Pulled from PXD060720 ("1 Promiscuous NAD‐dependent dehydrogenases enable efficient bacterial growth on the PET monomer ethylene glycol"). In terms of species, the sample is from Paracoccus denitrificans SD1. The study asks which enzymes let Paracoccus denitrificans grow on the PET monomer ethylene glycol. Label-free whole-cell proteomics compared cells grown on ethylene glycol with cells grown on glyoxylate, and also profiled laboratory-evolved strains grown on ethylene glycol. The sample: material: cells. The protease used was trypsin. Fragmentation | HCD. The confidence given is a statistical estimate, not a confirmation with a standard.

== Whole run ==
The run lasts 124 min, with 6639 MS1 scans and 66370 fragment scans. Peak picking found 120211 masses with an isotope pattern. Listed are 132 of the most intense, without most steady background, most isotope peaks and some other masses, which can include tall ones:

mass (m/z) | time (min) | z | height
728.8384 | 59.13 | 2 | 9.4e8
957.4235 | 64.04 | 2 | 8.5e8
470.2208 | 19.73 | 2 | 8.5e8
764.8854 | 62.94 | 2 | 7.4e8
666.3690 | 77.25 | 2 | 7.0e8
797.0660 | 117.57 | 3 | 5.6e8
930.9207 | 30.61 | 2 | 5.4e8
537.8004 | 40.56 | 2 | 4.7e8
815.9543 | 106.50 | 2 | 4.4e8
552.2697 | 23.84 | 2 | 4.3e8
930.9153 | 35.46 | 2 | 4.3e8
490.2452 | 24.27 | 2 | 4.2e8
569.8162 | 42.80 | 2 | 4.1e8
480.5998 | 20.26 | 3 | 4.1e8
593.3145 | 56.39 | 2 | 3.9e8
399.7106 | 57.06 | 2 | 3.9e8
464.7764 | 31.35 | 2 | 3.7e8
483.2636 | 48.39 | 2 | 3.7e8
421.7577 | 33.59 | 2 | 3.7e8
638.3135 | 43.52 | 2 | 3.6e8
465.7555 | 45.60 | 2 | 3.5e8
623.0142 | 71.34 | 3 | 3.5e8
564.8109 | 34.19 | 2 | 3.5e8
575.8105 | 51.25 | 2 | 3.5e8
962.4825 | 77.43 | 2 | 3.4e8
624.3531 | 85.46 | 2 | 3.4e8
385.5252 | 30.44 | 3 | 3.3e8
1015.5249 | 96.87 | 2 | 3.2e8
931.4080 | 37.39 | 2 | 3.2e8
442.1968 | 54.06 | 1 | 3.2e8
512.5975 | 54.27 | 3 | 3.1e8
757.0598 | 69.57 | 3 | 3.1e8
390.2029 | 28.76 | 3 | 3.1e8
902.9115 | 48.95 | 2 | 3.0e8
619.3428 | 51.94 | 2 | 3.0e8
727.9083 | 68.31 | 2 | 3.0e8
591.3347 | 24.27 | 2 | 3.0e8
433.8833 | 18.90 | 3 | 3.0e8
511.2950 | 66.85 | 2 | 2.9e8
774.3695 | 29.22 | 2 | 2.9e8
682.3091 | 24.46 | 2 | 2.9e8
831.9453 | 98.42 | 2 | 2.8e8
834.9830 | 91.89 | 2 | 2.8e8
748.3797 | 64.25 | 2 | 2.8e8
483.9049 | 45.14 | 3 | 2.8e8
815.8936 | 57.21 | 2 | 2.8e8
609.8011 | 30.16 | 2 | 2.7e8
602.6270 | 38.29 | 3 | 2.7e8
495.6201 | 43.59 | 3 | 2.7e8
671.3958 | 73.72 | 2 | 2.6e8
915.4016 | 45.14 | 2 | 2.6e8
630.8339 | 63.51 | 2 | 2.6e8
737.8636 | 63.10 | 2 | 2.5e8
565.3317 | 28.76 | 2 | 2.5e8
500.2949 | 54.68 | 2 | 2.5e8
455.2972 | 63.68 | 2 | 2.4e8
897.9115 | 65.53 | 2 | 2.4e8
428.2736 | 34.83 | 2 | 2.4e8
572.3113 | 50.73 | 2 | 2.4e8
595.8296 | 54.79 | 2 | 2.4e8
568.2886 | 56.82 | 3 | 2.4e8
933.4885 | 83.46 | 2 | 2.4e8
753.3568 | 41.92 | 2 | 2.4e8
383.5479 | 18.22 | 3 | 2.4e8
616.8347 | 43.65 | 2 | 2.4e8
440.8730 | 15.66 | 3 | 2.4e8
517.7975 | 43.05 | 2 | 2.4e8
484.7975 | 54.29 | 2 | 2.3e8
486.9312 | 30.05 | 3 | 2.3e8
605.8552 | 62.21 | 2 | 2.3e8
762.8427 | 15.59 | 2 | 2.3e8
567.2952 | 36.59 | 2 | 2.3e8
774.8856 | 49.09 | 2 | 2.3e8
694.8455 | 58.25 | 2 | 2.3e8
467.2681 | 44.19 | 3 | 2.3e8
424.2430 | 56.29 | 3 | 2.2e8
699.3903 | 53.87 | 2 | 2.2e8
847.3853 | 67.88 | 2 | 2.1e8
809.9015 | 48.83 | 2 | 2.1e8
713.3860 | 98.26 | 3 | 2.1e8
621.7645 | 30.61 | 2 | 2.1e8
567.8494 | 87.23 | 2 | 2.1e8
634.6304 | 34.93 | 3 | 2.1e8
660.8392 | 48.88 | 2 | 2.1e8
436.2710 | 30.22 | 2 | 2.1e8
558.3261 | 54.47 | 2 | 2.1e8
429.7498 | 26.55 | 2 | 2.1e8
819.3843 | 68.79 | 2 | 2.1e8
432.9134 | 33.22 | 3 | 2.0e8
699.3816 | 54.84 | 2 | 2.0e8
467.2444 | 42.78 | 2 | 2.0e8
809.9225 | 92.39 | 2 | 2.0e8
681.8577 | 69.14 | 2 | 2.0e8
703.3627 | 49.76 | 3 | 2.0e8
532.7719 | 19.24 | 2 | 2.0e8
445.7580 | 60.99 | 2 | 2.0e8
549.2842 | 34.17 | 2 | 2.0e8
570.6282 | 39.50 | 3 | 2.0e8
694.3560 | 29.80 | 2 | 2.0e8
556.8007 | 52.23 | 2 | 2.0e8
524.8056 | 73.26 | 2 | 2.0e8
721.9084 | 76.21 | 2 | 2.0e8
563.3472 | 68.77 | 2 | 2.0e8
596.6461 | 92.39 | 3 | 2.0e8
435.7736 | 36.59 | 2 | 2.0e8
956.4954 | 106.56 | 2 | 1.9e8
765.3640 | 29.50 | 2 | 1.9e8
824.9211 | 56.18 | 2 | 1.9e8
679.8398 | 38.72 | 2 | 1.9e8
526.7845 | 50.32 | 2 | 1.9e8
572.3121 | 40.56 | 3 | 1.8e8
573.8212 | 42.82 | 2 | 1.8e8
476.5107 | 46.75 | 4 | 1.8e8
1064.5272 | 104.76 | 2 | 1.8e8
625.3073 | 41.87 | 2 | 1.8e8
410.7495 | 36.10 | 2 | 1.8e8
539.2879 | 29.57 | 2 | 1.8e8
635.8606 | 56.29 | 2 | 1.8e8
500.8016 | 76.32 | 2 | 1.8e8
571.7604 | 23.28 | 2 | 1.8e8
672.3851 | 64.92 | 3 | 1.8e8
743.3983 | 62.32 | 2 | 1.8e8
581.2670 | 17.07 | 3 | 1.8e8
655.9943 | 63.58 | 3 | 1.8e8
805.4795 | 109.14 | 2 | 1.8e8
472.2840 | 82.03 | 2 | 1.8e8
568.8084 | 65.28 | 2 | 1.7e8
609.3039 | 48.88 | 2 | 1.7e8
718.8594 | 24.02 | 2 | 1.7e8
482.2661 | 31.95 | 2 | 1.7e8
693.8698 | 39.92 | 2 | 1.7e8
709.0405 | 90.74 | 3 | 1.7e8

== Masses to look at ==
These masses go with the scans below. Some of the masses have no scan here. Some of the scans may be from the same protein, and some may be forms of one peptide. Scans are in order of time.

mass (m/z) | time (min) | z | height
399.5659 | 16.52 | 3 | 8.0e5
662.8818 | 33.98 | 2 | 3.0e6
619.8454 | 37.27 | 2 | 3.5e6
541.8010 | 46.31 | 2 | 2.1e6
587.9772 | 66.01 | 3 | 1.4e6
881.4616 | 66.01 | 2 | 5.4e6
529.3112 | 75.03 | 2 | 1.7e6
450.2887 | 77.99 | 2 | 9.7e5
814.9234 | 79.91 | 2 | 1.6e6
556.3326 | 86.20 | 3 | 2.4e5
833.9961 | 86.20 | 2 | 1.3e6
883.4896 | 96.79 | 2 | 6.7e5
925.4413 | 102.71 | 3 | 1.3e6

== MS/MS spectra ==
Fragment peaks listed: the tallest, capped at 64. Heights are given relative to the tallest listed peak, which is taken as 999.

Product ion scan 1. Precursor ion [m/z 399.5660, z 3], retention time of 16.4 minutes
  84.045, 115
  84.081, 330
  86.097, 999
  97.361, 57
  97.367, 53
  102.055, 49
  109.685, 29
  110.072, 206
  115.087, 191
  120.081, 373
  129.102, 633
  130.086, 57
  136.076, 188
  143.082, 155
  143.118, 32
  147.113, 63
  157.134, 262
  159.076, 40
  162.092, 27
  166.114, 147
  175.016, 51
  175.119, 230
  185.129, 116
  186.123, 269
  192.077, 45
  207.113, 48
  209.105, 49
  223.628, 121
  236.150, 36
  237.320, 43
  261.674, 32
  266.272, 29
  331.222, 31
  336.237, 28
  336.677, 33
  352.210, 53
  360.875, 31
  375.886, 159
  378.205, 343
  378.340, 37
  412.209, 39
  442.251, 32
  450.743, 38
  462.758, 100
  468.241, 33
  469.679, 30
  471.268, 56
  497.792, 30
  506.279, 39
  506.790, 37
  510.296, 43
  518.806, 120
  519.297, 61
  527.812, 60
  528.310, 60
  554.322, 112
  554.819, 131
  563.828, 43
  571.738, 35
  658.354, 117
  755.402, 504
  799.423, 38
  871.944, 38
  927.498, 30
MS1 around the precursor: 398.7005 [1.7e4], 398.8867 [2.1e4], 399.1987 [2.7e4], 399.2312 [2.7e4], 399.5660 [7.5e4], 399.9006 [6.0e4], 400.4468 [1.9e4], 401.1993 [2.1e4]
Best match: AALLRPEDRR (prob. 0.99)
Protein: Hydroxypyruvate reductase (Pden_2195, A1B443)
Identified fragments:
imm(E-H2O): 84.045
imm(L/I): 86.097
imm(E): 102.055
a2: 115.087
b2: 143.082
y2^2: 166.114
y1: 175.119
y3^2: 223.628
y2: 331.222
y5^2: 336.677
y8^3: 352.210
y7-NH3^2: 462.758
y7^2: 471.268
y8-H2O^2: 518.806
y8-NH3^2: 519.297
y8^2: 527.812
y8^2 isotope: 528.310
y9-H2O^2: 554.322
y9-NH3^2: 554.819

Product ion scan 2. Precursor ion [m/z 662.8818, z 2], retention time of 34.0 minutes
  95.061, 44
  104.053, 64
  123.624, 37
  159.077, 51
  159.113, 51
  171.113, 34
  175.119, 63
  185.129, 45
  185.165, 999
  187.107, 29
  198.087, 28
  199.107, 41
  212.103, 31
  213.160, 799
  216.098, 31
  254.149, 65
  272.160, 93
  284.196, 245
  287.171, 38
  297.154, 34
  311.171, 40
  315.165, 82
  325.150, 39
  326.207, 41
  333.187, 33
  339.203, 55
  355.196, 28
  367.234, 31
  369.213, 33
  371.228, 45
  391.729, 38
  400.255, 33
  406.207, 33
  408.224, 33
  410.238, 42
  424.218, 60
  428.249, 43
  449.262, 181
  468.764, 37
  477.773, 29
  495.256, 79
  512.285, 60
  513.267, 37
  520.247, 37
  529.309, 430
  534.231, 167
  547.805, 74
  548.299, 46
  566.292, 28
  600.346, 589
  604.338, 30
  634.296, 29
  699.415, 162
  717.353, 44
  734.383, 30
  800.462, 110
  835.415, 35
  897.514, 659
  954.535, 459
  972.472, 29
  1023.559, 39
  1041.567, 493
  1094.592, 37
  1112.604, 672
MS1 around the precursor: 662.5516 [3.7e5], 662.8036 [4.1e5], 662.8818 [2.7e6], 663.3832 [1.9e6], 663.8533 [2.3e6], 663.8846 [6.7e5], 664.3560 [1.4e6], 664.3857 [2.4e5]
Best match: VIASGPTVAPVGTR (prob. 0.99)
Protein: Hydroxypyruvate reductase (Pden_2195, A1B443)
Identified fragments:
int(AS): 159.077
int(VA): 171.113
y1: 175.119
int(IA): 185.129
a2: 185.165
int(ASG-H2O): 198.087
int(PT): 199.107
b2: 213.160
int(ASG): 216.098
int(PVG): 254.149
int(IAS): 272.160
b3: 284.196
y3: 333.187
int(GPTV): 355.196
int(VAPV): 367.234
int(PTVA): 369.213
b4: 371.228
y8-H2O^2: 391.729
a5: 400.255
b5-H2O: 410.238
b5: 428.249
y9^2: 449.262
y10-H2O^2: 468.764
y10^2: 477.773
y5-NH3: 512.285
y5: 529.309
y12-H2O^2: 547.805
y6: 600.346
y13-H2O^2: 604.338
y7: 699.415
y8: 800.462
y9: 897.514
y10: 954.535
y11-H2O: 1023.559
y11: 1041.567
y12-H2O: 1094.592
y12: 1112.604

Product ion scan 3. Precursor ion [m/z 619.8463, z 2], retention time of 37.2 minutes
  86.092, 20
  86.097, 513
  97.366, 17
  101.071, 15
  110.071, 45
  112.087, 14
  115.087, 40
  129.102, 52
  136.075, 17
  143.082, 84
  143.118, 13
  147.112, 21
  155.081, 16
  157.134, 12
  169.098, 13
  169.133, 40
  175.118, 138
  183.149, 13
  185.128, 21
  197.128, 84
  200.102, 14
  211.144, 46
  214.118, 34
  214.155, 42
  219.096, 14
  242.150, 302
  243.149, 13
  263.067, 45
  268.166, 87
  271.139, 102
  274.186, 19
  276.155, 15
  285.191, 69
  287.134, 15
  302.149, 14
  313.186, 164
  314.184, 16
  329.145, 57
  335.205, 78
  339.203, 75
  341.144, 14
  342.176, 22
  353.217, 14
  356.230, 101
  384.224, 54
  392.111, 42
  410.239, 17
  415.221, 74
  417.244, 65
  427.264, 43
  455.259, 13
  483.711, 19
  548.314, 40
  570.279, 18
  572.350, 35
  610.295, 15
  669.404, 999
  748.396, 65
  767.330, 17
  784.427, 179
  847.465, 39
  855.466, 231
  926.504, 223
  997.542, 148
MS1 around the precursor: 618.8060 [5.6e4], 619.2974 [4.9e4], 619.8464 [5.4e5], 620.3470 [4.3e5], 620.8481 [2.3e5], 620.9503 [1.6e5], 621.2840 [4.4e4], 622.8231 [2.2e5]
Best match: AGIAAADPGAAVVR (prob. 0.99)
Protein: Hydroxypyruvate reductase (Pden_2195, A1B443)
Identified fragments:
imm(L/I): 86.097
a2: 101.071
imm(R-NH3): 112.087
int(AA-CO): 115.087
int(AA): 143.082
int(PG): 155.081
int(IA-CO): 157.134
y1: 175.118
int(IA): 185.128
int(GAA): 200.102
int(AAA): 214.118
a3: 214.155
b3: 242.150
y2: 274.186
a4: 285.191
b4: 313.186
int(AAAD): 329.145
y7^2: 335.205
int(ADPG): 341.144
y3-NH3: 356.230
b5: 384.224
y4-NH3: 427.264
b6: 455.259
y6: 572.350
y7: 669.404
y8: 784.427
y9: 855.466
y10: 926.504
y11: 997.542

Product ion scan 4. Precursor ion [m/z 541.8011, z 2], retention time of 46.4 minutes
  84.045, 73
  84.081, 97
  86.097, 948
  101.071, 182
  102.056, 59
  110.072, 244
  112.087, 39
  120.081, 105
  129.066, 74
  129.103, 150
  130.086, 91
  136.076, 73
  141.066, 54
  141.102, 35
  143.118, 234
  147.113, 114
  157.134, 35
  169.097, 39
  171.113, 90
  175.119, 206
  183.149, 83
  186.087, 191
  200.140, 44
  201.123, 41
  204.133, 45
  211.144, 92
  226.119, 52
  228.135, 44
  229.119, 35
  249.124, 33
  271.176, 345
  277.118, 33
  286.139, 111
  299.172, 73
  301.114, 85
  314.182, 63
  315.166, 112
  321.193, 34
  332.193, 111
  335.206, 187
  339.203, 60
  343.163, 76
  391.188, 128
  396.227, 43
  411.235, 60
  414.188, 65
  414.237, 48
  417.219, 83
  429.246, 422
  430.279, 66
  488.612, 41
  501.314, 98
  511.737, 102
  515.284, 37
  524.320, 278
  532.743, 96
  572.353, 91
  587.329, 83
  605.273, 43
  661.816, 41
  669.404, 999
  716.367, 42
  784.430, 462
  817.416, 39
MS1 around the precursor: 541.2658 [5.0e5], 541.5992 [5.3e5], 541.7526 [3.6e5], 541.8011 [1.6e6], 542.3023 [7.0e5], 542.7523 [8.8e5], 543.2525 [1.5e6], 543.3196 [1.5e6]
Best match: AGGIDPAAALAR (prob. 0.99)
Protein: Hydroxypyruvate reductase (Pden_2195, A1B443)
Identified fragments:
imm(L/I): 86.097
a2: 101.071
imm(R-NH3): 112.087
b2: 129.066
int(PA-CO): 141.102
int(GI-CO): 143.118
int(PA): 169.097
int(GI): 171.113
y1: 175.119
b3: 186.087
int(ID-CO): 201.123
int(GGI): 228.135
int(ID): 229.119
a4: 271.176
int(GID): 286.139
b4: 299.172
y7^2: 335.206
int(GGID): 343.163
y4: 430.279
y5: 501.314
y6: 572.353
y7: 669.404
y8: 784.430

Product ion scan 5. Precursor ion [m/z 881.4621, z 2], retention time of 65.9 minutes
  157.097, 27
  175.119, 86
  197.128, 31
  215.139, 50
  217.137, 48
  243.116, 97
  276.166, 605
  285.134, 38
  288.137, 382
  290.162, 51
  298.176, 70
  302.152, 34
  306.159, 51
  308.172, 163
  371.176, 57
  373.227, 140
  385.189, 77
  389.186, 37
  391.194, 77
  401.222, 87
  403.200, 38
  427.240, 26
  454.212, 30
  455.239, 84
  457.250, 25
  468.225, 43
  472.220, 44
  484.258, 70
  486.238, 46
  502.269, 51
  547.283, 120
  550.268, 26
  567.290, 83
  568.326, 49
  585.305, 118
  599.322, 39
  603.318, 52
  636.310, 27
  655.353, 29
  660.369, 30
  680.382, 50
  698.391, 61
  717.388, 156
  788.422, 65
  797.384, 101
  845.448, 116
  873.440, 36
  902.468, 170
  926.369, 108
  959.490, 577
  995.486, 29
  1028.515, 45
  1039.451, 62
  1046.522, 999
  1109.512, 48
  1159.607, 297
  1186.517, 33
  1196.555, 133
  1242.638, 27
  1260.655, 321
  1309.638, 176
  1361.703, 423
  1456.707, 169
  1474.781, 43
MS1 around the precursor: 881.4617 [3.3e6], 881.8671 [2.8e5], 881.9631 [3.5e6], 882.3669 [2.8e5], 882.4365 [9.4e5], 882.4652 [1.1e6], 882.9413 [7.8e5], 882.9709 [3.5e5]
Best match: VGMITTLSGGGAGLGVDTR (prob. 0.99)
Protein: Amino acid/amide ABC transporter substrate-binding protein, HAAT family (Pden_5095, A1BCB1)
Identified fragments:
b2: 157.097
y1: 175.119
int(IT-H2O): 197.128
int(IT): 215.139
y2: 276.166
b3: 288.137
int(GMI): 302.152
a4: 373.227
y3: 391.194
b4: 401.222
int(GMIT): 403.200
b5-H2O: 484.258
b5: 502.269
y5: 547.283
b6-H2O: 585.305
b6: 603.318
y6: 660.369
b7-H2O: 698.391
y7: 717.388
y8: 788.422
y9: 845.448
y10: 902.468
y11: 959.490
y12-H2O: 1028.515
y12: 1046.522
y13: 1159.607
y14-H2O: 1242.638
y14: 1260.655
y15: 1361.703
y16: 1474.781
Looks chimeric with: GLHFLSNLATENYER, 2+, precursor 882.44. Ions: b3 308.172, b4 455.239, b5 568.326, b6 655.353, y10 1196.555, y11 1309.638, y12 1456.707

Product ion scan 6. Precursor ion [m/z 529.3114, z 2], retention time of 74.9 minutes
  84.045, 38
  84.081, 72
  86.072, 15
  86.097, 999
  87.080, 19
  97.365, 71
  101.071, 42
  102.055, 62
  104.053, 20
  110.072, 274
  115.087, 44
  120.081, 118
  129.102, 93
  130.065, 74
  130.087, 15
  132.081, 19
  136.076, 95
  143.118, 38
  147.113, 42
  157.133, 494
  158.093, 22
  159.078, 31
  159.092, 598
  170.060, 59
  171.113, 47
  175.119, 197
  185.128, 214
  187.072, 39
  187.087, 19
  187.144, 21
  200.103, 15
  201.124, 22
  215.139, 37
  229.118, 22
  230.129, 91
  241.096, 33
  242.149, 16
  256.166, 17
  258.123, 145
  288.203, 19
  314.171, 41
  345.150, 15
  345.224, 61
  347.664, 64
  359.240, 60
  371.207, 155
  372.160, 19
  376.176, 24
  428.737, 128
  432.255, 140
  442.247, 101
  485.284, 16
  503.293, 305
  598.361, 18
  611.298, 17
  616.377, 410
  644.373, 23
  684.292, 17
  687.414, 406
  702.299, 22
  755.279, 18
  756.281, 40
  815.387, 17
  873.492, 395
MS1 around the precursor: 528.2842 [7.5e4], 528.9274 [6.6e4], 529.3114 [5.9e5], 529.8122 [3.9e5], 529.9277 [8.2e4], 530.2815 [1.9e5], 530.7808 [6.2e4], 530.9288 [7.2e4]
Best match: AIWALASGLR (prob. 0.99)
Protein: Hydroxypyruvate reductase (Pden_2195, A1B443)
Identified fragments:
imm(L/I): 86.097
int(GL-CO): 143.118
a2: 157.133
y1-NH3: 158.093
int(AS): 159.078
imm(W): 159.092
int(GL): 171.113
y1: 175.119
b2: 185.128
int(WA-CO): 230.129
int(ALA): 256.166
int(WA): 258.123
y2: 288.203
y3: 345.224
b3: 371.207
y8-NH3^2: 428.737
y4: 432.255
b4: 442.247
y5-H2O: 485.284
y5: 503.293
y6-H2O: 598.361
y6: 616.377
y7: 687.414
y8: 873.492

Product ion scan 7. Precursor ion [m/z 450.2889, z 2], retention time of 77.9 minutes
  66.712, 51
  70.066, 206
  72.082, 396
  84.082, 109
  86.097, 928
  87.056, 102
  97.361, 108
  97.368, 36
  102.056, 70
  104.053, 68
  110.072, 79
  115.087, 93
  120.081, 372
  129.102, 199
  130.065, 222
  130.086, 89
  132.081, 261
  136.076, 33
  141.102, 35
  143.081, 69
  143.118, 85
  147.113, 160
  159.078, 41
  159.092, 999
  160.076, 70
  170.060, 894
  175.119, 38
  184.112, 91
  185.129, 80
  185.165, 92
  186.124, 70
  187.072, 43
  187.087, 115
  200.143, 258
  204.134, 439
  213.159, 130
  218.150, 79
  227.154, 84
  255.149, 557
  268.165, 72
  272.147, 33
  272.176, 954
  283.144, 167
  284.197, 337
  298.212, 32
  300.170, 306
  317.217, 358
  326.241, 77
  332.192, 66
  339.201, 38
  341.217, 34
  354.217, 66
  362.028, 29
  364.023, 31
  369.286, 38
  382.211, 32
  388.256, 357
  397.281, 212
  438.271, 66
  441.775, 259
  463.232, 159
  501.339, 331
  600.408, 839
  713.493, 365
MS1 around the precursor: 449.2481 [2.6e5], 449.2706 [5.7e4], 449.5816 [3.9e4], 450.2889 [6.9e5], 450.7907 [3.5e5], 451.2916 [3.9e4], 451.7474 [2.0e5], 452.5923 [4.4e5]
Best match: WLVIALGK (prob. 0.99)
Protein: Hydroxypyruvate reductase (Pden_2195, A1B443)
Identified fragments:
imm(V): 72.082
imm(K-NH3): 84.082
imm(L/I): 86.097
y1-H2O: 129.102
y1-NH3: 130.086
y1: 147.113
imm(W): 159.092
int(IA): 185.129
int(LV-CO): 185.165
y2-H2O: 186.124
y2: 204.134
int(LV): 213.159
a2: 272.176
int(VIA): 284.197
int(IAL): 298.212
b2: 300.170
y3: 317.217
int(LVI): 326.241
y4: 388.256
int(LVIA): 397.281
parent-NH3^2: 441.775
y5: 501.339
y6: 600.408
y7: 713.493

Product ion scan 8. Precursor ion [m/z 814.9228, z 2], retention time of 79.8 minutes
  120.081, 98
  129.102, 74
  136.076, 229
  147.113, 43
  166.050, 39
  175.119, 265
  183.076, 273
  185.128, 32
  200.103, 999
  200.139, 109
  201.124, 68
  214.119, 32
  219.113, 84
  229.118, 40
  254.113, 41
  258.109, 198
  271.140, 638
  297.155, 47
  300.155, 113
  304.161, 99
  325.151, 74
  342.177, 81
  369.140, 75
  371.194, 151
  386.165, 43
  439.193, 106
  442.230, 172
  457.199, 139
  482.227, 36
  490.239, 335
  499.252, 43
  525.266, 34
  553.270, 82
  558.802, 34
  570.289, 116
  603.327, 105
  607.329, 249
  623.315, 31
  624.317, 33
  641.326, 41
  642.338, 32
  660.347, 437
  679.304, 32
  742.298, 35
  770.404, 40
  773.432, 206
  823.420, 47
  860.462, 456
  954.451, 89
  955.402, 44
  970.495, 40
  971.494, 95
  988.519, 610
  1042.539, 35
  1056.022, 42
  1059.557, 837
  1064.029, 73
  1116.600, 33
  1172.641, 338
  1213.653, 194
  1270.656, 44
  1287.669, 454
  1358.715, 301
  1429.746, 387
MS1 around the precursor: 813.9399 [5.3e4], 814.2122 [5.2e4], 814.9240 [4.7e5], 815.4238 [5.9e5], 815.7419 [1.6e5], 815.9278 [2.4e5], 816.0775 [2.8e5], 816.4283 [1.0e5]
Best match: AQAADLAQSLGIWER (prob. 0.99)
Protein: Hydroxypyruvate reductase (Pden_2195, A1B443)
Identified fragments:
y1: 175.119
b2-NH3: 183.076
int(LA): 185.128
b2: 200.103
int(SL): 201.124
int(DL): 229.118
b3-NH3: 254.113
int(AAD): 258.109
b3: 271.140
int(ADL): 300.155
y2: 304.161
b4-NH3: 325.151
b4: 342.177
int(AADL): 371.194
int(QAAD): 386.165
b5-H2O: 439.193
b5: 457.199
y3: 490.239
b6: 570.289
y4: 603.327
b7-H2O: 623.315
b7: 641.326
y5-H2O: 642.338
y5: 660.347
y14-H2O^2: 770.404
y6: 773.432
y7: 860.462
y8-NH3: 971.494
y8: 988.519
y9-NH3: 1042.539
y9: 1059.557
y10: 1172.641
y11: 1287.669
y12: 1358.715
y13: 1429.746

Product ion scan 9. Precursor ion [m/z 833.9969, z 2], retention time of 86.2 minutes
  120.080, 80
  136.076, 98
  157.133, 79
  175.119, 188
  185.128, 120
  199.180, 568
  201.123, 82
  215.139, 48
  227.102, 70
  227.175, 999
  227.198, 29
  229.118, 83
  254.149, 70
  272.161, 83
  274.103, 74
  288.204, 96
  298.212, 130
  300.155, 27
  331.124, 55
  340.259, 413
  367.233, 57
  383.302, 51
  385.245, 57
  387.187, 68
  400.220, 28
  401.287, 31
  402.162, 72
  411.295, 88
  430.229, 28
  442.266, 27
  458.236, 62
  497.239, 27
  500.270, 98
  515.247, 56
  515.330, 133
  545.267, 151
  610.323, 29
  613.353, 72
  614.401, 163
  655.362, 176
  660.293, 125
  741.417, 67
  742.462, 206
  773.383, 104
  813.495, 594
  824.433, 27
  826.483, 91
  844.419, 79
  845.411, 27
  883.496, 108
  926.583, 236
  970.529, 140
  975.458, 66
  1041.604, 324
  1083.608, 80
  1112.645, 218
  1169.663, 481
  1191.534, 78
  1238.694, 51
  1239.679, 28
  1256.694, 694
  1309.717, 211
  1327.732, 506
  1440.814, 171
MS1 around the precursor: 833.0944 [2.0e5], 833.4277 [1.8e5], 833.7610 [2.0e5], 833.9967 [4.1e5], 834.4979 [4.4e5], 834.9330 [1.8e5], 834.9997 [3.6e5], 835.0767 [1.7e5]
Best match: LLLASGADIAQVNLIR (prob. 0.99)
Protein: Hydroxypyruvate reductase (Pden_2195, A1B443)
Identified fragments:
int(LA-CO): 157.133
y1: 175.119
int(LA): 185.128
a2: 199.180
int(DI-CO): 201.123
b2: 227.175
int(DI): 229.118
int(LAS-H2O): 254.149
int(LAS): 272.161
y2: 288.204
int(LLA): 298.212
int(ADI): 300.155
int(SGAD): 331.124
b3: 340.259
a4: 383.302
int(LLAS): 385.245
y3: 401.287
b4: 411.295
y4: 515.330
y5: 614.401
y13-H2O^2: 655.362
b8: 741.417
y6: 742.462
y7: 813.495
y8: 926.583
y9: 1041.604
y10: 1112.645
y11: 1169.663
y12-H2O: 1238.694
y12-NH3: 1239.679
y12: 1256.694
y13-H2O: 1309.717
y13: 1327.732
y14: 1440.814

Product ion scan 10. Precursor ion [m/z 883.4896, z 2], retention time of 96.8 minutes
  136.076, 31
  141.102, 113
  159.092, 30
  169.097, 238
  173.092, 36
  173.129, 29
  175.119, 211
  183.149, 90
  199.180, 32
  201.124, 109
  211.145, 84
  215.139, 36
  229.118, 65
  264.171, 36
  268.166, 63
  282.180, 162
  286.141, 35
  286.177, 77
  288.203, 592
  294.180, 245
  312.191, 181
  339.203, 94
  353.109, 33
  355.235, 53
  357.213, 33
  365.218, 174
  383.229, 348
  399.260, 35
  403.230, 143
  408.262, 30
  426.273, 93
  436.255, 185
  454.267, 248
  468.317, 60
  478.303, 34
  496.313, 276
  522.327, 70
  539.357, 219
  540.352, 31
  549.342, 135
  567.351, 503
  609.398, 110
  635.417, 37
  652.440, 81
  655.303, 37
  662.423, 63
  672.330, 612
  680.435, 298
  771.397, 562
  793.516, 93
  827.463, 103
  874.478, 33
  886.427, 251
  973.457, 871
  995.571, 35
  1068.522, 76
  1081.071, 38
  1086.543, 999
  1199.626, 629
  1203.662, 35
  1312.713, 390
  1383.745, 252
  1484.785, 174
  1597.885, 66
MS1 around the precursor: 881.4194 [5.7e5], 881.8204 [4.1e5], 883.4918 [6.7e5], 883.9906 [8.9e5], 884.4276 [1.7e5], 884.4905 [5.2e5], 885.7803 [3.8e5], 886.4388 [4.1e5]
Best match: APLTALILSDVPGDDLR (prob. 0.99)
Protein: Hydroxypyruvate reductase (Pden_2195, A1B443)
Identified fragments:
a2: 141.102
b2: 169.097
int(TA): 173.092
int(LS-CO): 173.129
y1: 175.119
int(PL-CO): 183.149
int(LS): 201.124
int(PL): 211.145
int(LT): 215.139
int(DL): 229.118
b3-H2O: 264.171
int(LTA-H2O): 268.166
b3: 282.180
int(LTA): 286.177
y2: 288.203
int(PLT-H2O): 294.180
int(PLT): 312.191
a4: 355.235
b4-H2O: 365.218
b4: 383.229
int(LTAL): 399.260
y3: 403.230
a5: 426.273
b5-H2O: 436.255
b5: 454.267
int(PLTAL): 496.313
a6: 539.357
b6-H2O: 549.342
b6: 567.351
int(PLTALI): 609.398
a7: 652.440
y6-NH3: 655.303
b7-H2O: 662.423
y6: 672.330
b7: 680.435
y7: 771.397
b8: 793.516
parent-H2O^2: 874.478
y8: 886.427
y9: 973.457
b10: 995.571
y10-H2O: 1068.522
y10: 1086.543
y11: 1199.626
y12: 1312.713
y13: 1383.745
y14: 1484.785
y15: 1597.885

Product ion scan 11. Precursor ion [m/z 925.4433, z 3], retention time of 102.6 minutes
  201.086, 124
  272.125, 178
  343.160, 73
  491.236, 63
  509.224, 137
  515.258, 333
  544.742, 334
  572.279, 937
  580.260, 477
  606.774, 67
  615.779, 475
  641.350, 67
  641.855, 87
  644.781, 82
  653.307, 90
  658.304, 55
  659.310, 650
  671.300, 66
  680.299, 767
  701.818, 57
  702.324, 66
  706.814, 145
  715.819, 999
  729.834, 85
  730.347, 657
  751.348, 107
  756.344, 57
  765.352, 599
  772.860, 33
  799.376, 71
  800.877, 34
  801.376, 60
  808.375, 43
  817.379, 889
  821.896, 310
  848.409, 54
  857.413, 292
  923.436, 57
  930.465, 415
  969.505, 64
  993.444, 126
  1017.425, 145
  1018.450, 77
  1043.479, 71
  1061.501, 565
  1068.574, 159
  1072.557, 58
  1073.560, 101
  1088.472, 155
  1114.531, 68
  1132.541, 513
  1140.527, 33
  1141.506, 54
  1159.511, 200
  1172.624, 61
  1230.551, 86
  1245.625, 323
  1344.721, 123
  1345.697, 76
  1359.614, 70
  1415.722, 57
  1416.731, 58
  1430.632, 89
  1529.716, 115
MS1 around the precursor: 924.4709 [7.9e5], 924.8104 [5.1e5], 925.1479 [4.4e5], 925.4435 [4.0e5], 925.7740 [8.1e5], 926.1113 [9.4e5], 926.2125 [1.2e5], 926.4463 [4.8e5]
Best match: AGHPQPDADGAAAAEAVIAMLSASGPQDR (prob. 0.99)
Protein: Hydroxypyruvate reductase (Pden_2195, A1B443)
Identified fragments:
int(AE): 201.086
int(AAE): 272.125
b7-H2O^2: 343.160
b5: 491.236
b11^2: 509.224
y4: 515.258
b12^2: 544.742
y5: 572.279
b13^2: 580.260
b14-H2O^2: 606.774
b14^2: 615.779
y6: 659.310
b15-H2O^2: 671.300
b15^2: 680.299
b16-H2O^2: 706.814
b16^2: 715.819
y7: 730.347
b8-H2O: 756.344
b17^2: 765.352
y8-H2O: 799.376
y8: 817.379
b18^2: 821.896
b19-H2O^2: 848.409
b19^2: 857.413
y9: 930.465
y10: 1061.501
b12: 1088.472
y11-H2O: 1114.531
y11: 1132.541
b13-H2O: 1141.506
b13: 1159.511
b14: 1230.551
y12: 1245.625
y14: 1415.722
y14 isotope: 1416.731
b16: 1430.632

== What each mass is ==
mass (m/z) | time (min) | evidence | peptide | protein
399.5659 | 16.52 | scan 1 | AALLRPEDRR | Hydroxypyruvate reductase (A1B443)
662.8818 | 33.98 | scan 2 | VIASGPTVAPVGTR | Hydroxypyruvate reductase (A1B443)
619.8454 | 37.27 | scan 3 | AGIAAADPGAAVVR | Hydroxypyruvate reductase (A1B443)
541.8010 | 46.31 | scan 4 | AGGIDPAAALAR | Hydroxypyruvate reductase (A1B443)
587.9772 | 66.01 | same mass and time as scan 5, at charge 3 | VGMITTLSGGGAGLGVDTR | Amino acid/amide ABC transporter substrate-binding protein, HAAT family (A1BCB1)
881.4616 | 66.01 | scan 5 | VGMITTLSGGGAGLGVDTR | Amino acid/amide ABC transporter substrate-binding protein, HAAT family (A1BCB1)
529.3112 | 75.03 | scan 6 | AIWALASGLR | Hydroxypyruvate reductase (A1B443)
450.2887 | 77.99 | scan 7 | WLVIALGK | Hydroxypyruvate reductase (A1B443)
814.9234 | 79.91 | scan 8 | AQAADLAQSLGIWER | Hydroxypyruvate reductase (A1B443)
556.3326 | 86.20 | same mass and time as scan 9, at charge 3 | LLLASGADIAQVNLIR | Hydroxypyruvate reductase (A1B443)
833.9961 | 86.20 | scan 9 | LLLASGADIAQVNLIR | Hydroxypyruvate reductase (A1B443)
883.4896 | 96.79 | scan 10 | APLTALILSDVPGDDLR | Hydroxypyruvate reductase (A1B443)
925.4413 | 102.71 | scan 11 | AGHPQPDADGAAAAEAVIAMLSASGPQDR | Hydroxypyruvate reductase (A1B443)

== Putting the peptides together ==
- Scans 1, 2, 3, 4, 6, 7, 8, 9, 10 and 11: 10 peptides of Hydroxypyruvate reductase (Pden_2195, A1B443). These scans cover residues 13-26, 42-49, 87-115, 146-161, 178-223, 230-239, 281-290 and 365-376 of its 408 residues.